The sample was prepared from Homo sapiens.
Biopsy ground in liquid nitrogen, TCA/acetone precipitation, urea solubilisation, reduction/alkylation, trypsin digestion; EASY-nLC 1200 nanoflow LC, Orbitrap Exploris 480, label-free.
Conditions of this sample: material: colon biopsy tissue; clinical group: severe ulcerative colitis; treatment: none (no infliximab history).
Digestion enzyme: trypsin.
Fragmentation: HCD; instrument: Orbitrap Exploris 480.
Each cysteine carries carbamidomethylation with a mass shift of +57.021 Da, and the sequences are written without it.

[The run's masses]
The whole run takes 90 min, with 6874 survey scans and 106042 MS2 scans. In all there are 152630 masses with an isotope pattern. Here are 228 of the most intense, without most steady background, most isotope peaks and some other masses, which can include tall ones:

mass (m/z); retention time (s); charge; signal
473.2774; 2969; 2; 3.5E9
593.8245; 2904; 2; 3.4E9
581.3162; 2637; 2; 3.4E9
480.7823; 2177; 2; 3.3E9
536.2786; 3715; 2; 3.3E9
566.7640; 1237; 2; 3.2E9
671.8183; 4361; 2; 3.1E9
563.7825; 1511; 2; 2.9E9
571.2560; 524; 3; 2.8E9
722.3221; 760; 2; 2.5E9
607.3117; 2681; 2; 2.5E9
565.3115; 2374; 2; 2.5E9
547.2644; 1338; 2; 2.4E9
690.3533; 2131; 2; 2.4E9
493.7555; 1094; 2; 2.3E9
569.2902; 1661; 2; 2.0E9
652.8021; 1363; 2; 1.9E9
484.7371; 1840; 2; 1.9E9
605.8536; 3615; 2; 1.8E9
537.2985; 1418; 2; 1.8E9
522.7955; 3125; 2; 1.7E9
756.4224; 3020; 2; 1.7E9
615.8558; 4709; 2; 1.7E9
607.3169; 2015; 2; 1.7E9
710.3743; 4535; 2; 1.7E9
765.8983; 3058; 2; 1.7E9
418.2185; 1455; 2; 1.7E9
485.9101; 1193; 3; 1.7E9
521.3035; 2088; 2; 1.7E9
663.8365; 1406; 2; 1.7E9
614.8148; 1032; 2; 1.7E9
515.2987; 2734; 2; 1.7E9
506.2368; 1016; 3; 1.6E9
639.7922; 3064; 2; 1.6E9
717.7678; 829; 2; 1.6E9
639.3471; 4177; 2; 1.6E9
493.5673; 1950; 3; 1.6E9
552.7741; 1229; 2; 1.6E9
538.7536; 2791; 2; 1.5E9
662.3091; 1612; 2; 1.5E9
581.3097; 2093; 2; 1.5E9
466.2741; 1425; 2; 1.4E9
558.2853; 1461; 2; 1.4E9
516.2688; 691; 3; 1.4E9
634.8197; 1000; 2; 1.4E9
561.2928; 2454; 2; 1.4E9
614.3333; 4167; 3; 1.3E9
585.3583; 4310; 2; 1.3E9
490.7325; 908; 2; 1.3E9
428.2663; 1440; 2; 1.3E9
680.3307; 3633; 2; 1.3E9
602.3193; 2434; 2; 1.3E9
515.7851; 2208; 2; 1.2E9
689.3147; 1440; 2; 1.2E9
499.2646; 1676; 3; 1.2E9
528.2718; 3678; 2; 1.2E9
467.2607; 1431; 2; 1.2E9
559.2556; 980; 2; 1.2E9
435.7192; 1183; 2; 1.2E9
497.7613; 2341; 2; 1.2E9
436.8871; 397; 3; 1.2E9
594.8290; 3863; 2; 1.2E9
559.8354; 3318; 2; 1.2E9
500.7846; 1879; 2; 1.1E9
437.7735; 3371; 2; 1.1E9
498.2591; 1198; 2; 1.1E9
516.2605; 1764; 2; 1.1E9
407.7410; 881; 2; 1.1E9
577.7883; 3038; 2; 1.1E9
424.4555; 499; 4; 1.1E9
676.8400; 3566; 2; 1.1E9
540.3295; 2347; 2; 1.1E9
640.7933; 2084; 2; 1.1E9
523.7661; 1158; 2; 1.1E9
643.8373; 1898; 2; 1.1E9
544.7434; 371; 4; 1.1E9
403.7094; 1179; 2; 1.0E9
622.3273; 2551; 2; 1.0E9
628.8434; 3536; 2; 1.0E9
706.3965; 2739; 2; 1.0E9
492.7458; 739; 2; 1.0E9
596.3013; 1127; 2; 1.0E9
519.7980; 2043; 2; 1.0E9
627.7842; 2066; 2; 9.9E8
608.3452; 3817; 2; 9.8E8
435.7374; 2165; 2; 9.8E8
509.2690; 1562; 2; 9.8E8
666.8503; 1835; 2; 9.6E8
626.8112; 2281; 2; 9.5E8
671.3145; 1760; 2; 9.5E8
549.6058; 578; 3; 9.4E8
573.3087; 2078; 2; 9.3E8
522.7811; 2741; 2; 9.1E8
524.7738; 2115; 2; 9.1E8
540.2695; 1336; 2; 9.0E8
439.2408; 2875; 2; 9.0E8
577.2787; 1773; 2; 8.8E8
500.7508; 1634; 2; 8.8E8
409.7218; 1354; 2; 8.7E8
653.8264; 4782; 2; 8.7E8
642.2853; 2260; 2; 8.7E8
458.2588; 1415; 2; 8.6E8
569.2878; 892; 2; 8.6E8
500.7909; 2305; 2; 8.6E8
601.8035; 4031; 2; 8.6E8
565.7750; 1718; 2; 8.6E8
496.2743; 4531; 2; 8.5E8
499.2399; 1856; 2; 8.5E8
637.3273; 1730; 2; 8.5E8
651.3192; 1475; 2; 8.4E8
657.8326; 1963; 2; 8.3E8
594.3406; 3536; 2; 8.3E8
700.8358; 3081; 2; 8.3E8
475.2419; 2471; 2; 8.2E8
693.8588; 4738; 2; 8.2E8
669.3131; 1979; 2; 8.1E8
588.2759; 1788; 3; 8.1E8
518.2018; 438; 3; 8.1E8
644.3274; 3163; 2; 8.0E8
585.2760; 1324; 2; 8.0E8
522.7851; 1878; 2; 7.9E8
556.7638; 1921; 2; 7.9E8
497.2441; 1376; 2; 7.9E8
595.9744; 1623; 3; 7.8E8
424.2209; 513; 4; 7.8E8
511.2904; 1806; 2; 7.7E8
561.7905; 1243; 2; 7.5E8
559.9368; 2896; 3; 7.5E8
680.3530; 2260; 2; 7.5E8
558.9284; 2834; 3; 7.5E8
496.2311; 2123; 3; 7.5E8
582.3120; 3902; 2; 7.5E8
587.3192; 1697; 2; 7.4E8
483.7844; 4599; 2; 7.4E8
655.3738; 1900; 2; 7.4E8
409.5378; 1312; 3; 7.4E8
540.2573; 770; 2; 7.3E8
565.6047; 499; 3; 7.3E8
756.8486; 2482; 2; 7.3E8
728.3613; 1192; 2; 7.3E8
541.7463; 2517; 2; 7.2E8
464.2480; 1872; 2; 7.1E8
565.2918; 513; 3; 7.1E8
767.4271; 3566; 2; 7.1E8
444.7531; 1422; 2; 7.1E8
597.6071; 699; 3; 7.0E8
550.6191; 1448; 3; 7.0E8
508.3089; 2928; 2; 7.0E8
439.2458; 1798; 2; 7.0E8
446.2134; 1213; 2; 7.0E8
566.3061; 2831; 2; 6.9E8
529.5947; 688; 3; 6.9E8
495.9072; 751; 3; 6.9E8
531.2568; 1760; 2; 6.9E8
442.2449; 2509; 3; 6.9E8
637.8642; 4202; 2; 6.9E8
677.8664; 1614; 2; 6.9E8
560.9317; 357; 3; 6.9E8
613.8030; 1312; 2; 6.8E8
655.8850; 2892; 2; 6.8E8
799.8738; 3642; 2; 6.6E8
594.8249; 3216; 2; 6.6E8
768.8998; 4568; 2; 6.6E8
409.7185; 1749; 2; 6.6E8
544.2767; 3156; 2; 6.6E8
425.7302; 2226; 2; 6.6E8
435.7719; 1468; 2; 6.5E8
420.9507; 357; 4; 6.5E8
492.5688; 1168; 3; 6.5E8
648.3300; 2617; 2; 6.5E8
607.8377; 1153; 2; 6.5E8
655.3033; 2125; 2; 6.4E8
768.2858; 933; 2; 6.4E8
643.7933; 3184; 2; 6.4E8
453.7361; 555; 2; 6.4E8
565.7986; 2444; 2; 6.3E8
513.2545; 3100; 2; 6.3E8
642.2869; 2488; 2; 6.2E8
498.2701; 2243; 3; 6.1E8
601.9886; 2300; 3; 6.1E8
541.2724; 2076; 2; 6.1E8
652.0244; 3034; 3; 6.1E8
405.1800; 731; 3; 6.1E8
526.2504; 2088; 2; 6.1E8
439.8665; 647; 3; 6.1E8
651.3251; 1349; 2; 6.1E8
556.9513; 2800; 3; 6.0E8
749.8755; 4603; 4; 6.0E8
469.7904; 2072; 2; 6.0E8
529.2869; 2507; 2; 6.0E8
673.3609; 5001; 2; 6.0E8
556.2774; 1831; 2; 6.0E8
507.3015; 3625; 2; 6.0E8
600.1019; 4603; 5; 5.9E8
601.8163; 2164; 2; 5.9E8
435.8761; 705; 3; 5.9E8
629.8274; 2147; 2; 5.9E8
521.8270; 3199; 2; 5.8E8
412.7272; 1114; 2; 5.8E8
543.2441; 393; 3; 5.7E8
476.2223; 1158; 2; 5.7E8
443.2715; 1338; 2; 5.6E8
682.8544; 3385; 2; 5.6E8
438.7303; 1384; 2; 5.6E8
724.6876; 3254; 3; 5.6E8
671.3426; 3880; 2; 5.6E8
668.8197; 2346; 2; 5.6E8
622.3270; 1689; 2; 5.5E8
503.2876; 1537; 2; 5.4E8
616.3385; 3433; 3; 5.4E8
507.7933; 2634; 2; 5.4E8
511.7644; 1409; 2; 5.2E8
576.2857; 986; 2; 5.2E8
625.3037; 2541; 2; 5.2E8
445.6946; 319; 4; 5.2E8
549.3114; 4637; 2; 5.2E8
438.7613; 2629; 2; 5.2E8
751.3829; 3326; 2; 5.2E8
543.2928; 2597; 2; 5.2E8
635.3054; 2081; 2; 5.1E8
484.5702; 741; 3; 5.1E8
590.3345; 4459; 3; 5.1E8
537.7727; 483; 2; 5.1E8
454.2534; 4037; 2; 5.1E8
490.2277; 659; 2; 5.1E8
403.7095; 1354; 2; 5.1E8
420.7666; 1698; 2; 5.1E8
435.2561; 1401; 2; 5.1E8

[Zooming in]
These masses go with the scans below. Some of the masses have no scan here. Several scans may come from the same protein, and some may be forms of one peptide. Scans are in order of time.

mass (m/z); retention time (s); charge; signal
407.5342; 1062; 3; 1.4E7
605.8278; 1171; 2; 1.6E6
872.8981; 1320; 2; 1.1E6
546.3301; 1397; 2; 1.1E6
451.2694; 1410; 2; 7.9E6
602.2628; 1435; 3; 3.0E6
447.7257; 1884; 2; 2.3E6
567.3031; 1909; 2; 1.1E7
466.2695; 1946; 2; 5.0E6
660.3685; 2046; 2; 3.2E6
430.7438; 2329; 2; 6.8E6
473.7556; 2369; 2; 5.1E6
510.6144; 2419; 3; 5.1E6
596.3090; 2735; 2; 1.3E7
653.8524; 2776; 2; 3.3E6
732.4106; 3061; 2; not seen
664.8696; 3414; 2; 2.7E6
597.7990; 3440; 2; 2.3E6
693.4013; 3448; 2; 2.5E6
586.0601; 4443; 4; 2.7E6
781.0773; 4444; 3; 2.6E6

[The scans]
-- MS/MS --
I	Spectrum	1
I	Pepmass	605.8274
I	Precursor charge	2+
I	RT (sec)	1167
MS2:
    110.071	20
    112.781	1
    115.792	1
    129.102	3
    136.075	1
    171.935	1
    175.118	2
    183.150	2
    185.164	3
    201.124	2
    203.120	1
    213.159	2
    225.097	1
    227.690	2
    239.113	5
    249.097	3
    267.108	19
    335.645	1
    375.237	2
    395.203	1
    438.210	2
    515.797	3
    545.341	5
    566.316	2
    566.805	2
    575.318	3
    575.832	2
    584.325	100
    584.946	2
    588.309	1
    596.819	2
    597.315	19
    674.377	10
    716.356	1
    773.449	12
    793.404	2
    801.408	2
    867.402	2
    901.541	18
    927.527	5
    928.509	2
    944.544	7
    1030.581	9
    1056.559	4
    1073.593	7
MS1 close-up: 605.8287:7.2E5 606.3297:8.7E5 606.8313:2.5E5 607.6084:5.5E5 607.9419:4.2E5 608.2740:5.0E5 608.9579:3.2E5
Fragment ions:
  175.118 y1+
  375.237 y3+
  545.341 y5+
  674.377 y6+
  773.449 y7+
  944.544 y8+
  1073.593 y9+
  267.108 b2+
  438.210 b3+
  927.527 y8-NH3+
  1056.559 y9-NH3+
  249.097 b2-H2O+
  239.113 a2+
  596.819 precursor-H2O++
  597.315 precursor-NH3++
  185.164 int. VL-CO
  201.124 int. LS
  213.159 int. VL
  110.071 immonium H
Putative peptide: HEK(+43.01)VEAVLSR [high, 90%]
Protein: EMILIN-1 (EMILIN1, Q9Y6C2)

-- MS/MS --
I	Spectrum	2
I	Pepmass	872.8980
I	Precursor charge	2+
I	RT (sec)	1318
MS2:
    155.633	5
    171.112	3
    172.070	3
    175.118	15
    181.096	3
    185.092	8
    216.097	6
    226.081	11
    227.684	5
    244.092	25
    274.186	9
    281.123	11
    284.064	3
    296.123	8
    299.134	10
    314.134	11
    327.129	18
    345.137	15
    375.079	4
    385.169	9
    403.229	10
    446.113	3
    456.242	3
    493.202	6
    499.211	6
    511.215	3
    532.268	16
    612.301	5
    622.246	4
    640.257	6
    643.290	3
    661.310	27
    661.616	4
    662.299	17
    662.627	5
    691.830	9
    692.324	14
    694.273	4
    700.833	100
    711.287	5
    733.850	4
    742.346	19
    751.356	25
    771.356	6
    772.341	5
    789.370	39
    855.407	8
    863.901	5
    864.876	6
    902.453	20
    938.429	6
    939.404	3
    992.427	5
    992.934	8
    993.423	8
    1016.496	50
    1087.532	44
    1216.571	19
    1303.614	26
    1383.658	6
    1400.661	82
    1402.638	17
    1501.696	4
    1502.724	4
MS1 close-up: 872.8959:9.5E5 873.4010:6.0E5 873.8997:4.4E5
Fragment ions:
  175.118 y1+
  274.186 y2+
  403.229 y3+
  532.268 y4+
  661.310 y5+
  789.370 y6+
  902.453 y7+
  1016.496 y8+
  1087.532 y9+
  1216.571 y10+
  1303.614 y11+
  1400.661 y12+
  700.833 y12++
  1501.696 y13+
  751.356 y13++
  244.092 b2+
  345.137 b3+
  771.356 y6-H2O+
  772.341 y6-NH3+
  691.830 y12-H2O++
  692.324 y12-NH3++
  742.346 y13-H2O++
  226.081 b2-H2O+
  327.129 b3-H2O+
  511.215 b5-H2O+
  640.257 b6-H2O+
  711.287 b7-H2O+
  939.404 b9-NH3+
  216.097 a2+
  863.901 precursor-H2O++
  185.092 int. PS
  296.123 int. PSE-H2O
  314.134 int. PSE
  385.169 int. PSEA
  499.211 int. PSEAN
Putative peptide: ENTPSEANLQEEEVR [very high, 99%]
Protein: RNA-binding protein with multiple splicing (RBPMS, Q93062)

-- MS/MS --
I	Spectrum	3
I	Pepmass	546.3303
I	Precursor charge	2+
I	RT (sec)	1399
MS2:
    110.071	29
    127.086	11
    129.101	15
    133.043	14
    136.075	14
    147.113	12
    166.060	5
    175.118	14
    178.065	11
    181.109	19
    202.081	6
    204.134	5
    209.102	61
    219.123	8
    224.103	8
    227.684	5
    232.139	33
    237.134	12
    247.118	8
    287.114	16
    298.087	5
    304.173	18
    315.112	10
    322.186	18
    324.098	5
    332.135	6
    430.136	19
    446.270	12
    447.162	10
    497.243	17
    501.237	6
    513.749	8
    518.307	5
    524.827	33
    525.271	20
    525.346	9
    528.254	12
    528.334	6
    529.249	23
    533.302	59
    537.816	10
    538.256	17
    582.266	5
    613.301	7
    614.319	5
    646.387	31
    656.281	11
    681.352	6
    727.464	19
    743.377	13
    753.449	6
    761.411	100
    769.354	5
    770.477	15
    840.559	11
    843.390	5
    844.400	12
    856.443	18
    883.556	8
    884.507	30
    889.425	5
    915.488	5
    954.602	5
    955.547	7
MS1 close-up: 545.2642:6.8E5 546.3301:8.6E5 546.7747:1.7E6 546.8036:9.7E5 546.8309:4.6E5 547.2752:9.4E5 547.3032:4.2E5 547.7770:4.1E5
Fragment ions:
  147.113 y1+
  770.477 y6+
  883.556 y7+
  954.602 y8+
  209.102 b2+
  322.186 b3+
  129.101 y1-H2O+
  753.449 y6-NH3+
  304.173 b3-H2O+
  181.109 a2+
  537.816 precursor-NH3++
  110.071 immonium H
Putative peptide: HAIPIIK(+43.01)EK [high, 90%]
Protein: ATP-dependent RNA helicase DDX3X (DDX3X, O00571)

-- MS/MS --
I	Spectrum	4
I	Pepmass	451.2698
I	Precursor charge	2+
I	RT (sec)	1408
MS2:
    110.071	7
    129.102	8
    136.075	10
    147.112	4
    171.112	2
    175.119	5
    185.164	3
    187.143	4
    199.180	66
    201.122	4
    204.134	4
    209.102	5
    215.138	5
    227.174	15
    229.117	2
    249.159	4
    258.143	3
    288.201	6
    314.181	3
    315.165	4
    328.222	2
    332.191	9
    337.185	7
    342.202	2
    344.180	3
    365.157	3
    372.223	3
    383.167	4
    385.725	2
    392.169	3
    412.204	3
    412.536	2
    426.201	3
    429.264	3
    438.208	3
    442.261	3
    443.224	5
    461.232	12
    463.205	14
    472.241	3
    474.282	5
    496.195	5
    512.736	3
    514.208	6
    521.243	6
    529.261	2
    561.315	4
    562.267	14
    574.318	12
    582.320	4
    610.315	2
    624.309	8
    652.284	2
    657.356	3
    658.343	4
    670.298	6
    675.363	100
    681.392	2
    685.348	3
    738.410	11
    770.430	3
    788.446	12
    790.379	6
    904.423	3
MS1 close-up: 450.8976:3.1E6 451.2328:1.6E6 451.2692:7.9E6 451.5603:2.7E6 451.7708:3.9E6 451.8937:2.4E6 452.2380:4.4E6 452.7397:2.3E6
Fragment ions:
  147.112 y1+
  204.134 y2+
  332.191 y3+
  461.232 y4+
  574.318 y5+
  675.363 y6+
  788.446 y7+
  227.174 b2+
  328.222 b3+
  129.102 y1-H2O+
  314.181 y3-H2O+
  315.165 y3-NH3+
  443.224 y4-H2O+
  657.356 y6-H2O+
  658.343 y6-NH3+
  770.430 y7-H2O+
  385.725 y7-H2O++
  199.180 a2+
  442.261 precursor-H2O++
  187.143 int. IT-CO
  215.138 int. IT
  344.180 int. TLE
  472.241 int. TLEQ
Putative peptide: LITLEQGK [very high, 99%]
Protein: Methylmalonate-semialdehyde/malonate-semialdehyde dehydrogenase [acylating], mitochondrial (ALDH6A1, Q02252)
Probable co-eluting peptide: LDIVAGCR (2+), giving y1+ 175.119, b2+ 229.117, b3+ 342.202, y3+ 392.169, y4+ 463.205, y7+ 790.379

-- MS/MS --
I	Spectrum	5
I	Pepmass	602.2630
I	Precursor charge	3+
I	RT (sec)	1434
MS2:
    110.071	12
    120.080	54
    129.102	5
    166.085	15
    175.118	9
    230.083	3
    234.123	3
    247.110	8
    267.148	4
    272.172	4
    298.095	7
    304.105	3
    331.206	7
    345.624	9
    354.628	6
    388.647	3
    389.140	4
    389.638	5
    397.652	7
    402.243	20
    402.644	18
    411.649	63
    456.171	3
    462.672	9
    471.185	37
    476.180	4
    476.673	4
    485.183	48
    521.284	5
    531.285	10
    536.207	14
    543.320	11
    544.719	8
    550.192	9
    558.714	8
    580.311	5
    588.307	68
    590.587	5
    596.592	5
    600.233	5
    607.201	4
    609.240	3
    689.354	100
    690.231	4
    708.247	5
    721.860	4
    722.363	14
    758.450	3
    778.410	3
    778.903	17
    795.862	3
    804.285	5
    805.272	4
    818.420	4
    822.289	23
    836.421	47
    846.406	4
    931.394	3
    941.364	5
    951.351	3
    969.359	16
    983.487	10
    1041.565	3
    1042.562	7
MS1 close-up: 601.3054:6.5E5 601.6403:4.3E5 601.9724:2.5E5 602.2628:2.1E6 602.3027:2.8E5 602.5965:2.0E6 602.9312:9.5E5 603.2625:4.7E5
Fragment ions:
  175.118 y1+
  331.206 y3+
  402.243 y4+
  531.285 y5+
  588.307 y6+
  689.354 y7+
  836.421 y8+
  983.487 y9+
  298.095 b2+
  607.201 b5+
  304.105 b5++
  708.247 b6+
  354.628 b6++
  822.289 b7+
  411.649 b7++
  969.359 b8+
  485.183 b8++
  558.714 b9++
  609.240 b10++
  690.231 b6-H2O+
  345.624 b6-H2O++
  804.285 b7-H2O+
  402.644 b7-H2O++
  951.351 b8-H2O+
  476.180 b8-H2O++
  476.673 b8-NH3++
  600.233 b10-H2O++
  941.364 a8+
  596.592 precursor-NH3+++
  110.071 immonium H
  120.080 immonium F
Putative peptide: HCHDGTNFFTGEAGVR [very high, 99%]
Protein: Alpha-L-iduronidase (IDUA, P35475)

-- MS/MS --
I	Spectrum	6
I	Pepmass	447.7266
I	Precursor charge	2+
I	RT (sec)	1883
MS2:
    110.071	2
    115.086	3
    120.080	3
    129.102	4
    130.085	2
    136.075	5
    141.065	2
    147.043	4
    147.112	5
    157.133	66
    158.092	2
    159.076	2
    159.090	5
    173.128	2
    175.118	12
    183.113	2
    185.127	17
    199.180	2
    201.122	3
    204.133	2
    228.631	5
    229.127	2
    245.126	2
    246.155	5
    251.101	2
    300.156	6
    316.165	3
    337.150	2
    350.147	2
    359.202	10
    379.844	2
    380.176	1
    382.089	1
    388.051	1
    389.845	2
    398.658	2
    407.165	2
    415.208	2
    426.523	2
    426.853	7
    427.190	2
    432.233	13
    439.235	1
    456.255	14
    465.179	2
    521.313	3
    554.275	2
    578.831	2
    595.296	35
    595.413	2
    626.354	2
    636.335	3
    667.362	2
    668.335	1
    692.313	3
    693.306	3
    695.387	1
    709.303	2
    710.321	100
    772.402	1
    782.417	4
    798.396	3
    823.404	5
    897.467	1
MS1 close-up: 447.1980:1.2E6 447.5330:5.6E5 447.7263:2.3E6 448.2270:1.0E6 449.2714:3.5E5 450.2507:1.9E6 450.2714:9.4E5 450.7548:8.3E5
Fragment ions:
  175.118 y1+
  246.155 y2+
  432.233 y3+
  595.296 y4+
  710.321 y5+
  823.404 y6+
  185.127 b2+
  300.156 b3+
  158.092 y1-NH3+
  229.127 y2-NH3+
  415.208 y3-NH3+
  692.313 y5-H2O+
  157.133 a2+
  350.147 int. YW
  136.075 immonium Y
  159.090 immonium W
Putative peptide: ALDYWAR [very high, 99%]
Protein: Alpha-L-iduronidase (IDUA, P35475)

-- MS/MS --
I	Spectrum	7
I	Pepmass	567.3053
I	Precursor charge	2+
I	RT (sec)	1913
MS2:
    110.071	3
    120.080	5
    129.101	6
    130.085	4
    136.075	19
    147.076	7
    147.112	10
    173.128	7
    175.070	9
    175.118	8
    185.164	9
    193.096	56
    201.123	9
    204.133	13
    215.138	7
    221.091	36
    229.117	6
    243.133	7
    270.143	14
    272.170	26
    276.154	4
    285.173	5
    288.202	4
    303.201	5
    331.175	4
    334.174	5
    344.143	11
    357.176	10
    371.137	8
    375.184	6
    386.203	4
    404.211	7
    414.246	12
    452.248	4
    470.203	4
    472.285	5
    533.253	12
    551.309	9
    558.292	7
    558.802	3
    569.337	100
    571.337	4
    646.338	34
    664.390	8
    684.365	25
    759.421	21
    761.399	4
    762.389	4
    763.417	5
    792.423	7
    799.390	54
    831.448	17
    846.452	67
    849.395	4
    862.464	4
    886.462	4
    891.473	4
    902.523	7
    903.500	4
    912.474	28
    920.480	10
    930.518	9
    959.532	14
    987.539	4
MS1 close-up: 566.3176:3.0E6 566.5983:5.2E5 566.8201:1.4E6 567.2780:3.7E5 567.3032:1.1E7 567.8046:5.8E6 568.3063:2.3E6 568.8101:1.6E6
Fragment ions:
  147.112 y1+
  276.154 y2+
  404.211 y3+
  533.253 y4+
  646.338 y5+
  759.421 y6+
  846.452 y7+
  959.532 y8+
  175.070 b2+
  375.184 b4+
  129.101 y1-H2O+
  130.085 y1-NH3+
  386.203 y3-H2O+
  270.143 b3-H2O+
  357.176 b4-H2O+
  147.076 a2+
  558.292 precursor-H2O++
Putative peptide: SSISILEQEK [very high, 99%]
Protein: Alpha-L-iduronidase (IDUA, P35475)
Probable co-eluting peptide: GYLDDPTVPR (2+), giving y1+ 175.118, b2+ 221.091, y2+ 272.170, b3+ 334.174, y4+ 472.285, y5+ 569.337, y6+ 684.365, y7+ 799.390, y8+ 912.474

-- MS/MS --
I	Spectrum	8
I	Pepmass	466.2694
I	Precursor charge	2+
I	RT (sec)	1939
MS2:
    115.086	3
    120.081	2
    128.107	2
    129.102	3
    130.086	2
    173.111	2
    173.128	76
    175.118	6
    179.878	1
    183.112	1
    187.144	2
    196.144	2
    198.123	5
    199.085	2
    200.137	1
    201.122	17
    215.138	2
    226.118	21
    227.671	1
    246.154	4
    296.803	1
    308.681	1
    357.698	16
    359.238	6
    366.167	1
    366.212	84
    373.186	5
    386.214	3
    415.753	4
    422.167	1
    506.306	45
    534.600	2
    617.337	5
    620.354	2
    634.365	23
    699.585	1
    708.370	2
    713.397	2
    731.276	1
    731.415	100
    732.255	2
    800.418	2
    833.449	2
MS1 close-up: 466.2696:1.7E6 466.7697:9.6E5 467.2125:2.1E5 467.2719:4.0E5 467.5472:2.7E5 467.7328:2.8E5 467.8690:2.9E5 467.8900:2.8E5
Fragment ions:
  175.118 y1+
  246.154 y2+
  359.238 y3+
  506.306 y4+
  634.365 y5+
  731.415 y6+
  366.212 y6++
  201.122 b2+
  617.337 y5-NH3+
  357.698 y6-NH3++
  183.112 b2-H2O+
  173.128 a2+
  198.123 int. PQ-CO
  226.118 int. PQ
  373.186 int. PQF
  120.081 immonium F
Putative peptide: TVPQFIAR [very high, 99%]
Protein: RNA-binding protein with multiple splicing (RBPMS, Q93062)

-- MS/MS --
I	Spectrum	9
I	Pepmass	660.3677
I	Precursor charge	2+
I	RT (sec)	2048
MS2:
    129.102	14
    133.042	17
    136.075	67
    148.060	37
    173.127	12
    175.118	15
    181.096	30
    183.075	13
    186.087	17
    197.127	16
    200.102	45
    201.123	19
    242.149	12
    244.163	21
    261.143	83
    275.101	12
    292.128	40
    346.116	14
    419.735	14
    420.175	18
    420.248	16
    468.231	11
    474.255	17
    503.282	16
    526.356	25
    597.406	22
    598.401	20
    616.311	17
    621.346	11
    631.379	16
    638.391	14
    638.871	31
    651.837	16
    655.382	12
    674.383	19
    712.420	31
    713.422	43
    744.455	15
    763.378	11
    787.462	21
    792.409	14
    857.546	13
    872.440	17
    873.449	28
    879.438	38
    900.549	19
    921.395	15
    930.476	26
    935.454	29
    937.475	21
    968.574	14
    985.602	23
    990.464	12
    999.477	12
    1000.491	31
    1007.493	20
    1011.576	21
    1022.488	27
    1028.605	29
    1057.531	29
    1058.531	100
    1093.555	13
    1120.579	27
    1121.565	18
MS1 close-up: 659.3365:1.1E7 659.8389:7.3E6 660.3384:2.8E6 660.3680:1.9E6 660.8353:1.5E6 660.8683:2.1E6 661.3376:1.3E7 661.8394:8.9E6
Fragment ions:
  503.282 y4+
  674.383 y5+
  787.462 y6+
  900.549 y7+
  1028.605 y8+
  292.128 b2+
  129.102 y1-H2O+
  1011.576 y8-NH3+
  275.101 b2-NH3+
  136.075 immonium Y
Putative peptide: YQQLIK(+43.01)ENLK [moderate, 75%]
Protein: Methylmalonate-semialdehyde/malonate-semialdehyde dehydrogenase [acylating], mitochondrial (ALDH6A1, Q02252), if the peptide is right

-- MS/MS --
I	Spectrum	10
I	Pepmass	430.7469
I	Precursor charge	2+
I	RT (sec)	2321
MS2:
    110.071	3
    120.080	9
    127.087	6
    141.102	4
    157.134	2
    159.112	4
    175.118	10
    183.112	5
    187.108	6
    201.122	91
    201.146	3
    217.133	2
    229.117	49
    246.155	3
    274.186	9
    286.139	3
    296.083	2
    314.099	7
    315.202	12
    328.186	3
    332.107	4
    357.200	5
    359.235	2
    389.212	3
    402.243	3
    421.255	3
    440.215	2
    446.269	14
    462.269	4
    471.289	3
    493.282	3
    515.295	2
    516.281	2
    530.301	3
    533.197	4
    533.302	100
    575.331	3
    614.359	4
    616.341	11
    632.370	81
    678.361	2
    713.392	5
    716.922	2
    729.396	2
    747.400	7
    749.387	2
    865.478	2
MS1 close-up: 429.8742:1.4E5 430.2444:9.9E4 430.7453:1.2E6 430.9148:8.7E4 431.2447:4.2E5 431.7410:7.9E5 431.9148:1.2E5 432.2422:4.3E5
Fragment ions:
  175.118 y1+
  246.155 y2+
  359.235 y3+
  446.269 y4+
  533.302 y5+
  632.370 y6+
  229.117 b2+
  328.186 b3+
  515.295 y5-H2O+
  614.359 y6-H2O+
  201.122 a2+
  159.112 int. VS-CO
  187.108 int. VS
Putative peptide: DLVSSLAR [high, 90%]
Protein: Alpha-L-iduronidase (IDUA, P35475)

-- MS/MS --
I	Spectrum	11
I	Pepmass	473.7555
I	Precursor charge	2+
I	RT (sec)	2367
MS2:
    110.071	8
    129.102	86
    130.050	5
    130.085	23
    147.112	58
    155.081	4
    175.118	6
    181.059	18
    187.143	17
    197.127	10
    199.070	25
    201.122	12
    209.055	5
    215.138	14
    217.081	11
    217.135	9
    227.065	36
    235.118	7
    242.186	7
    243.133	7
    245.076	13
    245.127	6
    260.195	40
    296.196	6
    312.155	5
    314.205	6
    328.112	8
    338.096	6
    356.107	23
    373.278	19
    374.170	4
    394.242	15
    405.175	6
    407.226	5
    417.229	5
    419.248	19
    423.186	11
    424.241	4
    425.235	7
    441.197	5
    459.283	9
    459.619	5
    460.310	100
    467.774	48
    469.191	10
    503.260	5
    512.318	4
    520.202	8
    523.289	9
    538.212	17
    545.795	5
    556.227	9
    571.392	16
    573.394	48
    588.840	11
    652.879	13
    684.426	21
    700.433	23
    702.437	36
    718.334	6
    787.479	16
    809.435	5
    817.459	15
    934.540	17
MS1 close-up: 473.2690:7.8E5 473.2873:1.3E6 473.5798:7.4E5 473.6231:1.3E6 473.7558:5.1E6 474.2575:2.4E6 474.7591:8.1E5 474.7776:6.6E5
Fragment ions:
  147.112 y1+
  260.195 y2+
  373.278 y3+
  460.310 y4+
  573.394 y5+
  702.437 y6+
  817.459 y7+
  245.076 b2+
  129.102 y1-H2O+
  130.085 y1-NH3+
  242.186 y2-H2O+
  684.426 y6-H2O+
  227.065 b2-H2O+
  356.107 b3-H2O+
  469.191 b4-H2O+
  556.227 b5-H2O+
  217.081 a2+
  201.122 int. LS
  215.138 int. EL-CO
  243.133 int. EL
  296.196 int. LSL-H2O
  314.205 int. LSL
Putative peptide: EDELSLIK [very high, 99%]
Protein: SH2/SH3 adapter protein NCK1 (NCK1, P16333)

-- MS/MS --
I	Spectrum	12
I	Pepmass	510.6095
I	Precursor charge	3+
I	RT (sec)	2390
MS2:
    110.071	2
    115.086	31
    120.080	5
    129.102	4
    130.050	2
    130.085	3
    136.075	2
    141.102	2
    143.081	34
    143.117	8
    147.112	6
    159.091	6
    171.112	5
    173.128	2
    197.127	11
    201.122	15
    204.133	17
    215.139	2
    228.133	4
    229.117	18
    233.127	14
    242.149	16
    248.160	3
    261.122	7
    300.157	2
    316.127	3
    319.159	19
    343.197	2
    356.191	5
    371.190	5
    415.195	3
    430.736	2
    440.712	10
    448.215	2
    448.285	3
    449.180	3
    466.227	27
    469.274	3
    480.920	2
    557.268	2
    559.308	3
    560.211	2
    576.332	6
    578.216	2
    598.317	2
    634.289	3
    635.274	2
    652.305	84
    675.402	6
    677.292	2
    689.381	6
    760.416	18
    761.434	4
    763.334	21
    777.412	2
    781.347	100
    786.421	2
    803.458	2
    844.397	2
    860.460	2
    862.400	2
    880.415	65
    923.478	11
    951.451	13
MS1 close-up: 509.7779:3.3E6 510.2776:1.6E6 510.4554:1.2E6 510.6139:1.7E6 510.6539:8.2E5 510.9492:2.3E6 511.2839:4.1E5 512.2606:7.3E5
Fragment ions:
  147.112 y1+
  248.160 y2+
  576.332 y5+
  675.402 y6+
  803.458 y7+
  228.133 b2+
  356.191 b3+
  469.274 b4+
  598.317 b5+
  129.102 y1-H2O+
  130.085 y1-NH3+
  559.308 y5-NH3+
Putative peptide: VQQLEEQVQSLTK [high, 90%]
Protein: EMILIN-1 (EMILIN1, Q9Y6C2)

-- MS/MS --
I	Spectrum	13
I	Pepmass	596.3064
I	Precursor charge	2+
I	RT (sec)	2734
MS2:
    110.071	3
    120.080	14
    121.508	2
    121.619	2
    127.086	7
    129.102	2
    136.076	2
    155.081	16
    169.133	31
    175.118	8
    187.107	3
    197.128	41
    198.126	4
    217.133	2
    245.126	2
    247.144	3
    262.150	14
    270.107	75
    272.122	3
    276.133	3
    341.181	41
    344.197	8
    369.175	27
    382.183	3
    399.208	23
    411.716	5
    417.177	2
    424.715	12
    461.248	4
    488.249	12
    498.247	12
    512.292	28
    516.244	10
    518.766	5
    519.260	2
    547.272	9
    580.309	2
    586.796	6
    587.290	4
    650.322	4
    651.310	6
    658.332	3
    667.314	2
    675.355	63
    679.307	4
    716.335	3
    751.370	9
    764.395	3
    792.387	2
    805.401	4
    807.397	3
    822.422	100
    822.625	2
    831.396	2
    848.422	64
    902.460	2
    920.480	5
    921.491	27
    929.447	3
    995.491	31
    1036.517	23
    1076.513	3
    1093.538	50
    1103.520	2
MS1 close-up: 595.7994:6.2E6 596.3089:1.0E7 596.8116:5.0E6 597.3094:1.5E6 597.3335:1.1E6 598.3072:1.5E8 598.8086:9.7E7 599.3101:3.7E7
Fragment ions:
  175.118 y1+
  650.322 y5+
  751.370 y6+
  848.422 y7+
  424.715 y7++
  995.491 y8+
  498.247 y8++
  197.128 b2+
  344.197 b3+
  831.396 y7-NH3+
  169.133 a2+
  120.080 immonium F
Putative peptide: PVFPTAEQFR [very high, 98%]
Protein: Alpha-L-iduronidase (IDUA, P35475)

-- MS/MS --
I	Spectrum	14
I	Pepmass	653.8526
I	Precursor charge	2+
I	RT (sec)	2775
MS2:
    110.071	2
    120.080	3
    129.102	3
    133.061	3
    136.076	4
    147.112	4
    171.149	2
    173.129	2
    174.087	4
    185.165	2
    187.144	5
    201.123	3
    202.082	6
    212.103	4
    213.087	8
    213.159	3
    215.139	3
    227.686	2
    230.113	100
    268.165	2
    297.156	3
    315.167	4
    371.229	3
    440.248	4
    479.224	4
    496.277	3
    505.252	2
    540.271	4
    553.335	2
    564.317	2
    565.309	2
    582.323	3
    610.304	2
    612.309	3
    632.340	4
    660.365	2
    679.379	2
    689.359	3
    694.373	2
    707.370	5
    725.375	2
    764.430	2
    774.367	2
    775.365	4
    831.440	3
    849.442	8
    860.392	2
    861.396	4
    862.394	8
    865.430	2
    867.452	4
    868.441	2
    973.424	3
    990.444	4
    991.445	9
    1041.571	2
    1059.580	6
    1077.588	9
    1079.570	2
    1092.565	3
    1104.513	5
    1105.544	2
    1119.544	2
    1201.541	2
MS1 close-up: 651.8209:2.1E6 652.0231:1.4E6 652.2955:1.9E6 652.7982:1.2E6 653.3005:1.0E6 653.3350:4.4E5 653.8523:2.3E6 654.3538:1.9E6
Fragment ions:
  133.061 y1+
  230.113 y2+
  440.248 y4+
  725.375 y7+
  213.159 b2+
  371.229 b4+
  582.323 b6+
  679.379 b7+
  867.452 b9+
  1077.588 b11+
  212.103 y2-H2O+
  213.087 y2-NH3+
  707.370 y7-H2O+
  564.317 b6-H2O+
  849.442 b9-H2O+
  1059.580 b11-H2O+
  185.165 a2+
  496.277 int. PSTPL
Putative peptide: LVGTPNPSTPLPN [very high, 99%]
Protein: RNA-binding protein with multiple splicing (RBPMS, Q93062)

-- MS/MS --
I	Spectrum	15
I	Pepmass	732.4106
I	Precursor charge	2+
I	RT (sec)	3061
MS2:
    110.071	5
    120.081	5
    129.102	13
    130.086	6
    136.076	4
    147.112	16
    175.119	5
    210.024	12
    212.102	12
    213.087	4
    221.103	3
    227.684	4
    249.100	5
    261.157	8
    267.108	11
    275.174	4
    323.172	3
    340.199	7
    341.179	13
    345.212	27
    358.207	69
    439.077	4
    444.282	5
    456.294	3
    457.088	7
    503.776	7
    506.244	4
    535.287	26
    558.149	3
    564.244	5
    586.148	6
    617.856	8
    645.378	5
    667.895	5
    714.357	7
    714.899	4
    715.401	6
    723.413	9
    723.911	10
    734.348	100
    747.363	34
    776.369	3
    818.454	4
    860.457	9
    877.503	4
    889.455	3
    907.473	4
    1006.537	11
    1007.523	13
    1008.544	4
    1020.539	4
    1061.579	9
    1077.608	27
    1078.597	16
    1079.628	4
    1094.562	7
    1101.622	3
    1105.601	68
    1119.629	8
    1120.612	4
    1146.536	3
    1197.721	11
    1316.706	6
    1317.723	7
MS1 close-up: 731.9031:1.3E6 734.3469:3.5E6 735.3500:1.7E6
Fragment ions:
  147.112 y1+
  345.212 y3+
  444.282 y4+
  1197.721 y12+
  667.895 y13++
  267.108 b2+
  907.473 b9+
  1020.539 b10+
  1119.629 b11+
  1317.723 b13+
  129.102 y1-H2O+
  130.086 y1-NH3+
  249.100 b2-H2O+
  776.369 b8-H2O+
  889.455 b9-H2O+
  1101.622 b11-H2O+
  723.413 precursor-H2O++
  723.911 precursor-NH3++
  110.071 immonium H
Putative peptide: EHGGSIVNIIVPTK [high, 90%]
Protein: Peroxisomal trans-2-enoyl-CoA reductase (PECR, Q9BY49)
Probable co-eluting peptide: LDFLRPYTVPNK (2+), giving y2+ 261.157, y3+ 358.207, b8+ 1006.537, b9+ 1105.601, b11+ 1316.706

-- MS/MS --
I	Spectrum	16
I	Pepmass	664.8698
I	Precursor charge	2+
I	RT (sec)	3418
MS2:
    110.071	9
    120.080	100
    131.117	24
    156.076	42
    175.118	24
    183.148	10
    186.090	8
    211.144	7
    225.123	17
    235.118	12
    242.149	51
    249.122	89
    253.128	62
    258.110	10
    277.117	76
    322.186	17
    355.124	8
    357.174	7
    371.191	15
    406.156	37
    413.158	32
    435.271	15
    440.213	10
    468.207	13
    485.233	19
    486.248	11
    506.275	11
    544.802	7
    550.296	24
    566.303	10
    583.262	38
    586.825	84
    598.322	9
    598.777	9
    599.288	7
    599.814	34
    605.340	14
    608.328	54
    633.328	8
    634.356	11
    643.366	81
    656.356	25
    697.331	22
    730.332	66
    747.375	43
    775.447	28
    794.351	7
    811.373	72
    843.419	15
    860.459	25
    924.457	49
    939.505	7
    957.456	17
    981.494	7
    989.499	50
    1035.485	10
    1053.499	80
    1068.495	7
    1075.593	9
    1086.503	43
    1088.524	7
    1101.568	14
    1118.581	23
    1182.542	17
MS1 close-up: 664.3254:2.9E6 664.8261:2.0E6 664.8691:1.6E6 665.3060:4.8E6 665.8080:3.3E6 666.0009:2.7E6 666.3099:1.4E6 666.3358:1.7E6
Fragment ions:
  175.118 y1+
  506.275 y4+
  605.340 y5+
  775.447 y7+
  608.328 y11++
  211.144 b2+
  1101.568 y10-NH3+
  599.814 y11-NH3++
  183.148 a2+
  656.356 precursor-NH3++
Putative peptide: LPGDK(+43.01)GLVLMSR [very low, 35%]
Protein: Calnexin (CANX, P27824), if the peptide is right

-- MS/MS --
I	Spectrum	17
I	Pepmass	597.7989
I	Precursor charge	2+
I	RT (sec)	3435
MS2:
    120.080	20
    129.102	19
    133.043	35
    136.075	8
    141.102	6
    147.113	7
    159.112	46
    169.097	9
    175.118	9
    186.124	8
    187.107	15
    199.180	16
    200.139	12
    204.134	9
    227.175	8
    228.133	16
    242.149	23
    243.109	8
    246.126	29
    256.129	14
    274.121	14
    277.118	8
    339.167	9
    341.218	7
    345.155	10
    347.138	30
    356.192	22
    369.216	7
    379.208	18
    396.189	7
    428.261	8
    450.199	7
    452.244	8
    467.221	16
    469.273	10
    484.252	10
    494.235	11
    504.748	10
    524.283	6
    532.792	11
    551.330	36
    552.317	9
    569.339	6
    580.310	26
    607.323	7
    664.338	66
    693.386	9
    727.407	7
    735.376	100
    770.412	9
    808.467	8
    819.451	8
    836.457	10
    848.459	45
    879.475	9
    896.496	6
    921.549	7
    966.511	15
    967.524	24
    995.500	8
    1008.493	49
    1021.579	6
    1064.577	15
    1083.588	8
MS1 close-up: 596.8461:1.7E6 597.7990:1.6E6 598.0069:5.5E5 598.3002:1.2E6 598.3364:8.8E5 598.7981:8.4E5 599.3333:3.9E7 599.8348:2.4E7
Fragment ions:
  175.118 y1+
  379.208 y3+
  494.235 y4+
  607.323 y5+
  664.338 y6+
  735.376 y7+
  848.459 y8+
  1008.493 y9+
  504.748 y9++
  187.107 b2+
  347.138 b3+
  169.097 b2-H2O+
  159.112 a2+
  242.149 int. LAG
  246.126 int. CL-CO
  274.121 int. CL
  345.155 int. CLA
  120.080 immonium F
  133.043 immonium C(cam)
Putative peptide: SVCLAGLDGFR [very high, 99%]
Protein: EMILIN-1 (EMILIN1, Q9Y6C2)

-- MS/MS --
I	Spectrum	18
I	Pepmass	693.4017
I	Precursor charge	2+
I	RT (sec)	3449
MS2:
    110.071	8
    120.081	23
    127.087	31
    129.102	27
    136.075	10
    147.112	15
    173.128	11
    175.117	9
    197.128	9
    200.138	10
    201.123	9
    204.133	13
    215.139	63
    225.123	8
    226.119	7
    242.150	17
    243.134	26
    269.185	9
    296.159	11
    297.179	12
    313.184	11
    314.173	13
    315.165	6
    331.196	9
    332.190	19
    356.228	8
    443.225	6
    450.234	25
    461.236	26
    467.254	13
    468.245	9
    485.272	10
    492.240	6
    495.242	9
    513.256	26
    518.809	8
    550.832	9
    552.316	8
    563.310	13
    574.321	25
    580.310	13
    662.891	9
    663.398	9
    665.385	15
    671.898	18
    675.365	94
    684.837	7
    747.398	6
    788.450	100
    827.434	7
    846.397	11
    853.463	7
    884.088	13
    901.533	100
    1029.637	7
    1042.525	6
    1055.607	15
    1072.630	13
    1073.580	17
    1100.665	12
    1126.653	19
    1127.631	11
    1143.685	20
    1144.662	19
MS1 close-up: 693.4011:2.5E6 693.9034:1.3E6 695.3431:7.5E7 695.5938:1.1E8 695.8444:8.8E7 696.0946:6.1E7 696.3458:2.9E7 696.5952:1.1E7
Relative to scan 4, the neutral mass is about 484.26 Da heavier. Shared peaks include scan 4's y1+, y2+, y3+, y4+, y5+, y6+ and y7+.
Fragment ions:
  147.112 y1+
  204.133 y2+
  332.190 y3+
  461.236 y4+
  574.321 y5+
  675.365 y6+
  788.450 y7+
  901.533 y8+
  1072.630 y9+
  1143.685 y10+
  243.134 b2+
  314.173 b3+
  485.272 b4+
  356.228 b6++
  129.102 y1-H2O+
  315.165 y3-NH3+
  443.225 y4-H2O+
  1055.607 y9-NH3+
  1126.653 y10-NH3+
  225.123 b2-H2O+
  296.159 b3-H2O+
  467.254 b4-H2O+
  468.245 b4-NH3+
  518.809 b9-H2O++
  215.139 a2+
Putative peptide: EIAK(+43.01)LITLEQGK [high, 90%]
Protein: Methylmalonate-semialdehyde/malonate-semialdehyde dehydrogenase [acylating], mitochondrial (ALDH6A1, Q02252)

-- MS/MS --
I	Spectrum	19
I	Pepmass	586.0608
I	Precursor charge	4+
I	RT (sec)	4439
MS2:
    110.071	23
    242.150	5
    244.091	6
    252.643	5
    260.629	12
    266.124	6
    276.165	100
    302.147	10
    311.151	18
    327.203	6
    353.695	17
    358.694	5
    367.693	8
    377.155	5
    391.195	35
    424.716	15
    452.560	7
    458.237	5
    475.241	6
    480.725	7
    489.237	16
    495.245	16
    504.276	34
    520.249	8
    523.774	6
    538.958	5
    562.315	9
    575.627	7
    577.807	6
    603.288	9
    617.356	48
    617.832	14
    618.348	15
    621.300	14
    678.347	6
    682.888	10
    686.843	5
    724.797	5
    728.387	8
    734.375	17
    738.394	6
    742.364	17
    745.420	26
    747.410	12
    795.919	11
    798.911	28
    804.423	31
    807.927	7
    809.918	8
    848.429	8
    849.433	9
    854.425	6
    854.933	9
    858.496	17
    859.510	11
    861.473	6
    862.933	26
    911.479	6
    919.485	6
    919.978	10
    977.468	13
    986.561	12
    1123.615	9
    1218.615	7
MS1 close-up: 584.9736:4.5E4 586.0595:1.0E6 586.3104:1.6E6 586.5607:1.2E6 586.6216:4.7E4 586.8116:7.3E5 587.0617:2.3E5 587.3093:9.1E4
Fragment ions:
  276.165 y2+
  391.195 y3+
  504.276 y4+
  252.643 y4++
  617.356 y5+
  745.420 y6+
  858.496 y7+
  986.561 y8+
  1123.615 y9+
  562.315 y9++
  682.888 y11++
  747.410 y12++
  804.423 y13++
  911.479 y15++
  520.249 b5+
  260.629 b5++
  621.300 b6+
  311.151 b6++
  734.375 b7+
  367.693 b7++
  848.429 b8+
  424.716 b8++
  977.468 b9+
  489.237 b9++
  1218.615 b11+
  678.347 b12++
  452.560 b12+++
  742.364 b13++
  495.245 b13+++
  798.911 b14++
  862.933 b15++
  575.627 b15+++
  919.485 b16++
  728.387 y6-NH3+
  617.832 y10-NH3++
  738.394 y12-H2O++
  795.919 y13-NH3++
  603.288 b6-H2O+
  302.147 b6-H2O++
  358.694 b7-H2O++
  480.725 b9-NH3++
  854.425 b15-NH3++
  242.150 int. IQ
  244.091 int. NE
  266.124 int. QH
  110.071 immonium H
  854.933 b15-NH3++ 13C
Putative peptide: PGVHETLNEIQHQLQLLDTR [very high, 99%]
Protein: EMILIN-1 (EMILIN1, Q9Y6C2)

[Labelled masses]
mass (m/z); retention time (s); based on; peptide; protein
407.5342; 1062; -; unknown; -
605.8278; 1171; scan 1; HEK(+43.01)VEAVLSR; EMILIN1
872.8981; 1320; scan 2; ENTPSEANLQEEEVR; RBPMS
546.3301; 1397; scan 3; HAIPIIK(+43.01)EK; DDX3X
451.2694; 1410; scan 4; LITLEQGK; ALDH6A1
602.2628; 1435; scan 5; HCHDGTNFFTGEAGVR; IDUA
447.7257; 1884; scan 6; ALDYWAR; IDUA
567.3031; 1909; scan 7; SSISILEQEK; IDUA
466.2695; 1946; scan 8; TVPQFIAR; RBPMS
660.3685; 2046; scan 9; YQQLIK(+43.01)ENLK (uncertain); ALDH6A1, if the peptide is right
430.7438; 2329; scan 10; DLVSSLAR; IDUA
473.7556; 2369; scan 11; EDELSLIK; NCK1
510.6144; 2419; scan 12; VQQLEEQVQSLTK; EMILIN1
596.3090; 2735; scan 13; PVFPTAEQFR; IDUA
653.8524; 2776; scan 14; LVGTPNPSTPLPN; RBPMS
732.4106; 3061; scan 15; EHGGSIVNIIVPTK; PECR
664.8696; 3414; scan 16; LPGDK(+43.01)GLVLMSR (only a guess); CANX, if the peptide is right
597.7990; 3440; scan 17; SVCLAGLDGFR; EMILIN1
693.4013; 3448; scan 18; EIAK(+43.01)LITLEQGK; ALDH6A1
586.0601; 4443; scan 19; PGVHETLNEIQHQLQLLDTR; EMILIN1
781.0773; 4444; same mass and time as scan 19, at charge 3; PGVHETLNEIQHQLQLLDTR; EMILIN1

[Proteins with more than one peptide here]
- Scans 1, 12, 17 and 19: 4 peptides of EMILIN-1 (EMILIN1, Q9Y6C2). These scans cover residues 178-190, 231-250, 303-313 and 926-935 of its 1016 residues.
- Scans 2, 8 and 14: 3 peptides of RNA-binding protein with multiple splicing (RBPMS, Q93062). These scans cover residues 10-24 and 110-130 of its 196 residues.
- Scans 4 and 18: 2 peptides of Methylmalonate-semialdehyde/malonate-semialdehyde dehydrogenase [acylating], mitochondrial (ALDH6A1, Q02252). These scans cover residues 118-129 of its 535 residues. Scan 9 may belong here too.
- Scans 5, 6, 7, 10 and 13: 5 peptides of Alpha-L-iduronidase (IDUA, P35475). These scans cover residues 154-161, 240-255, 268-277, 493-502 and 622-628 of its 653 residues.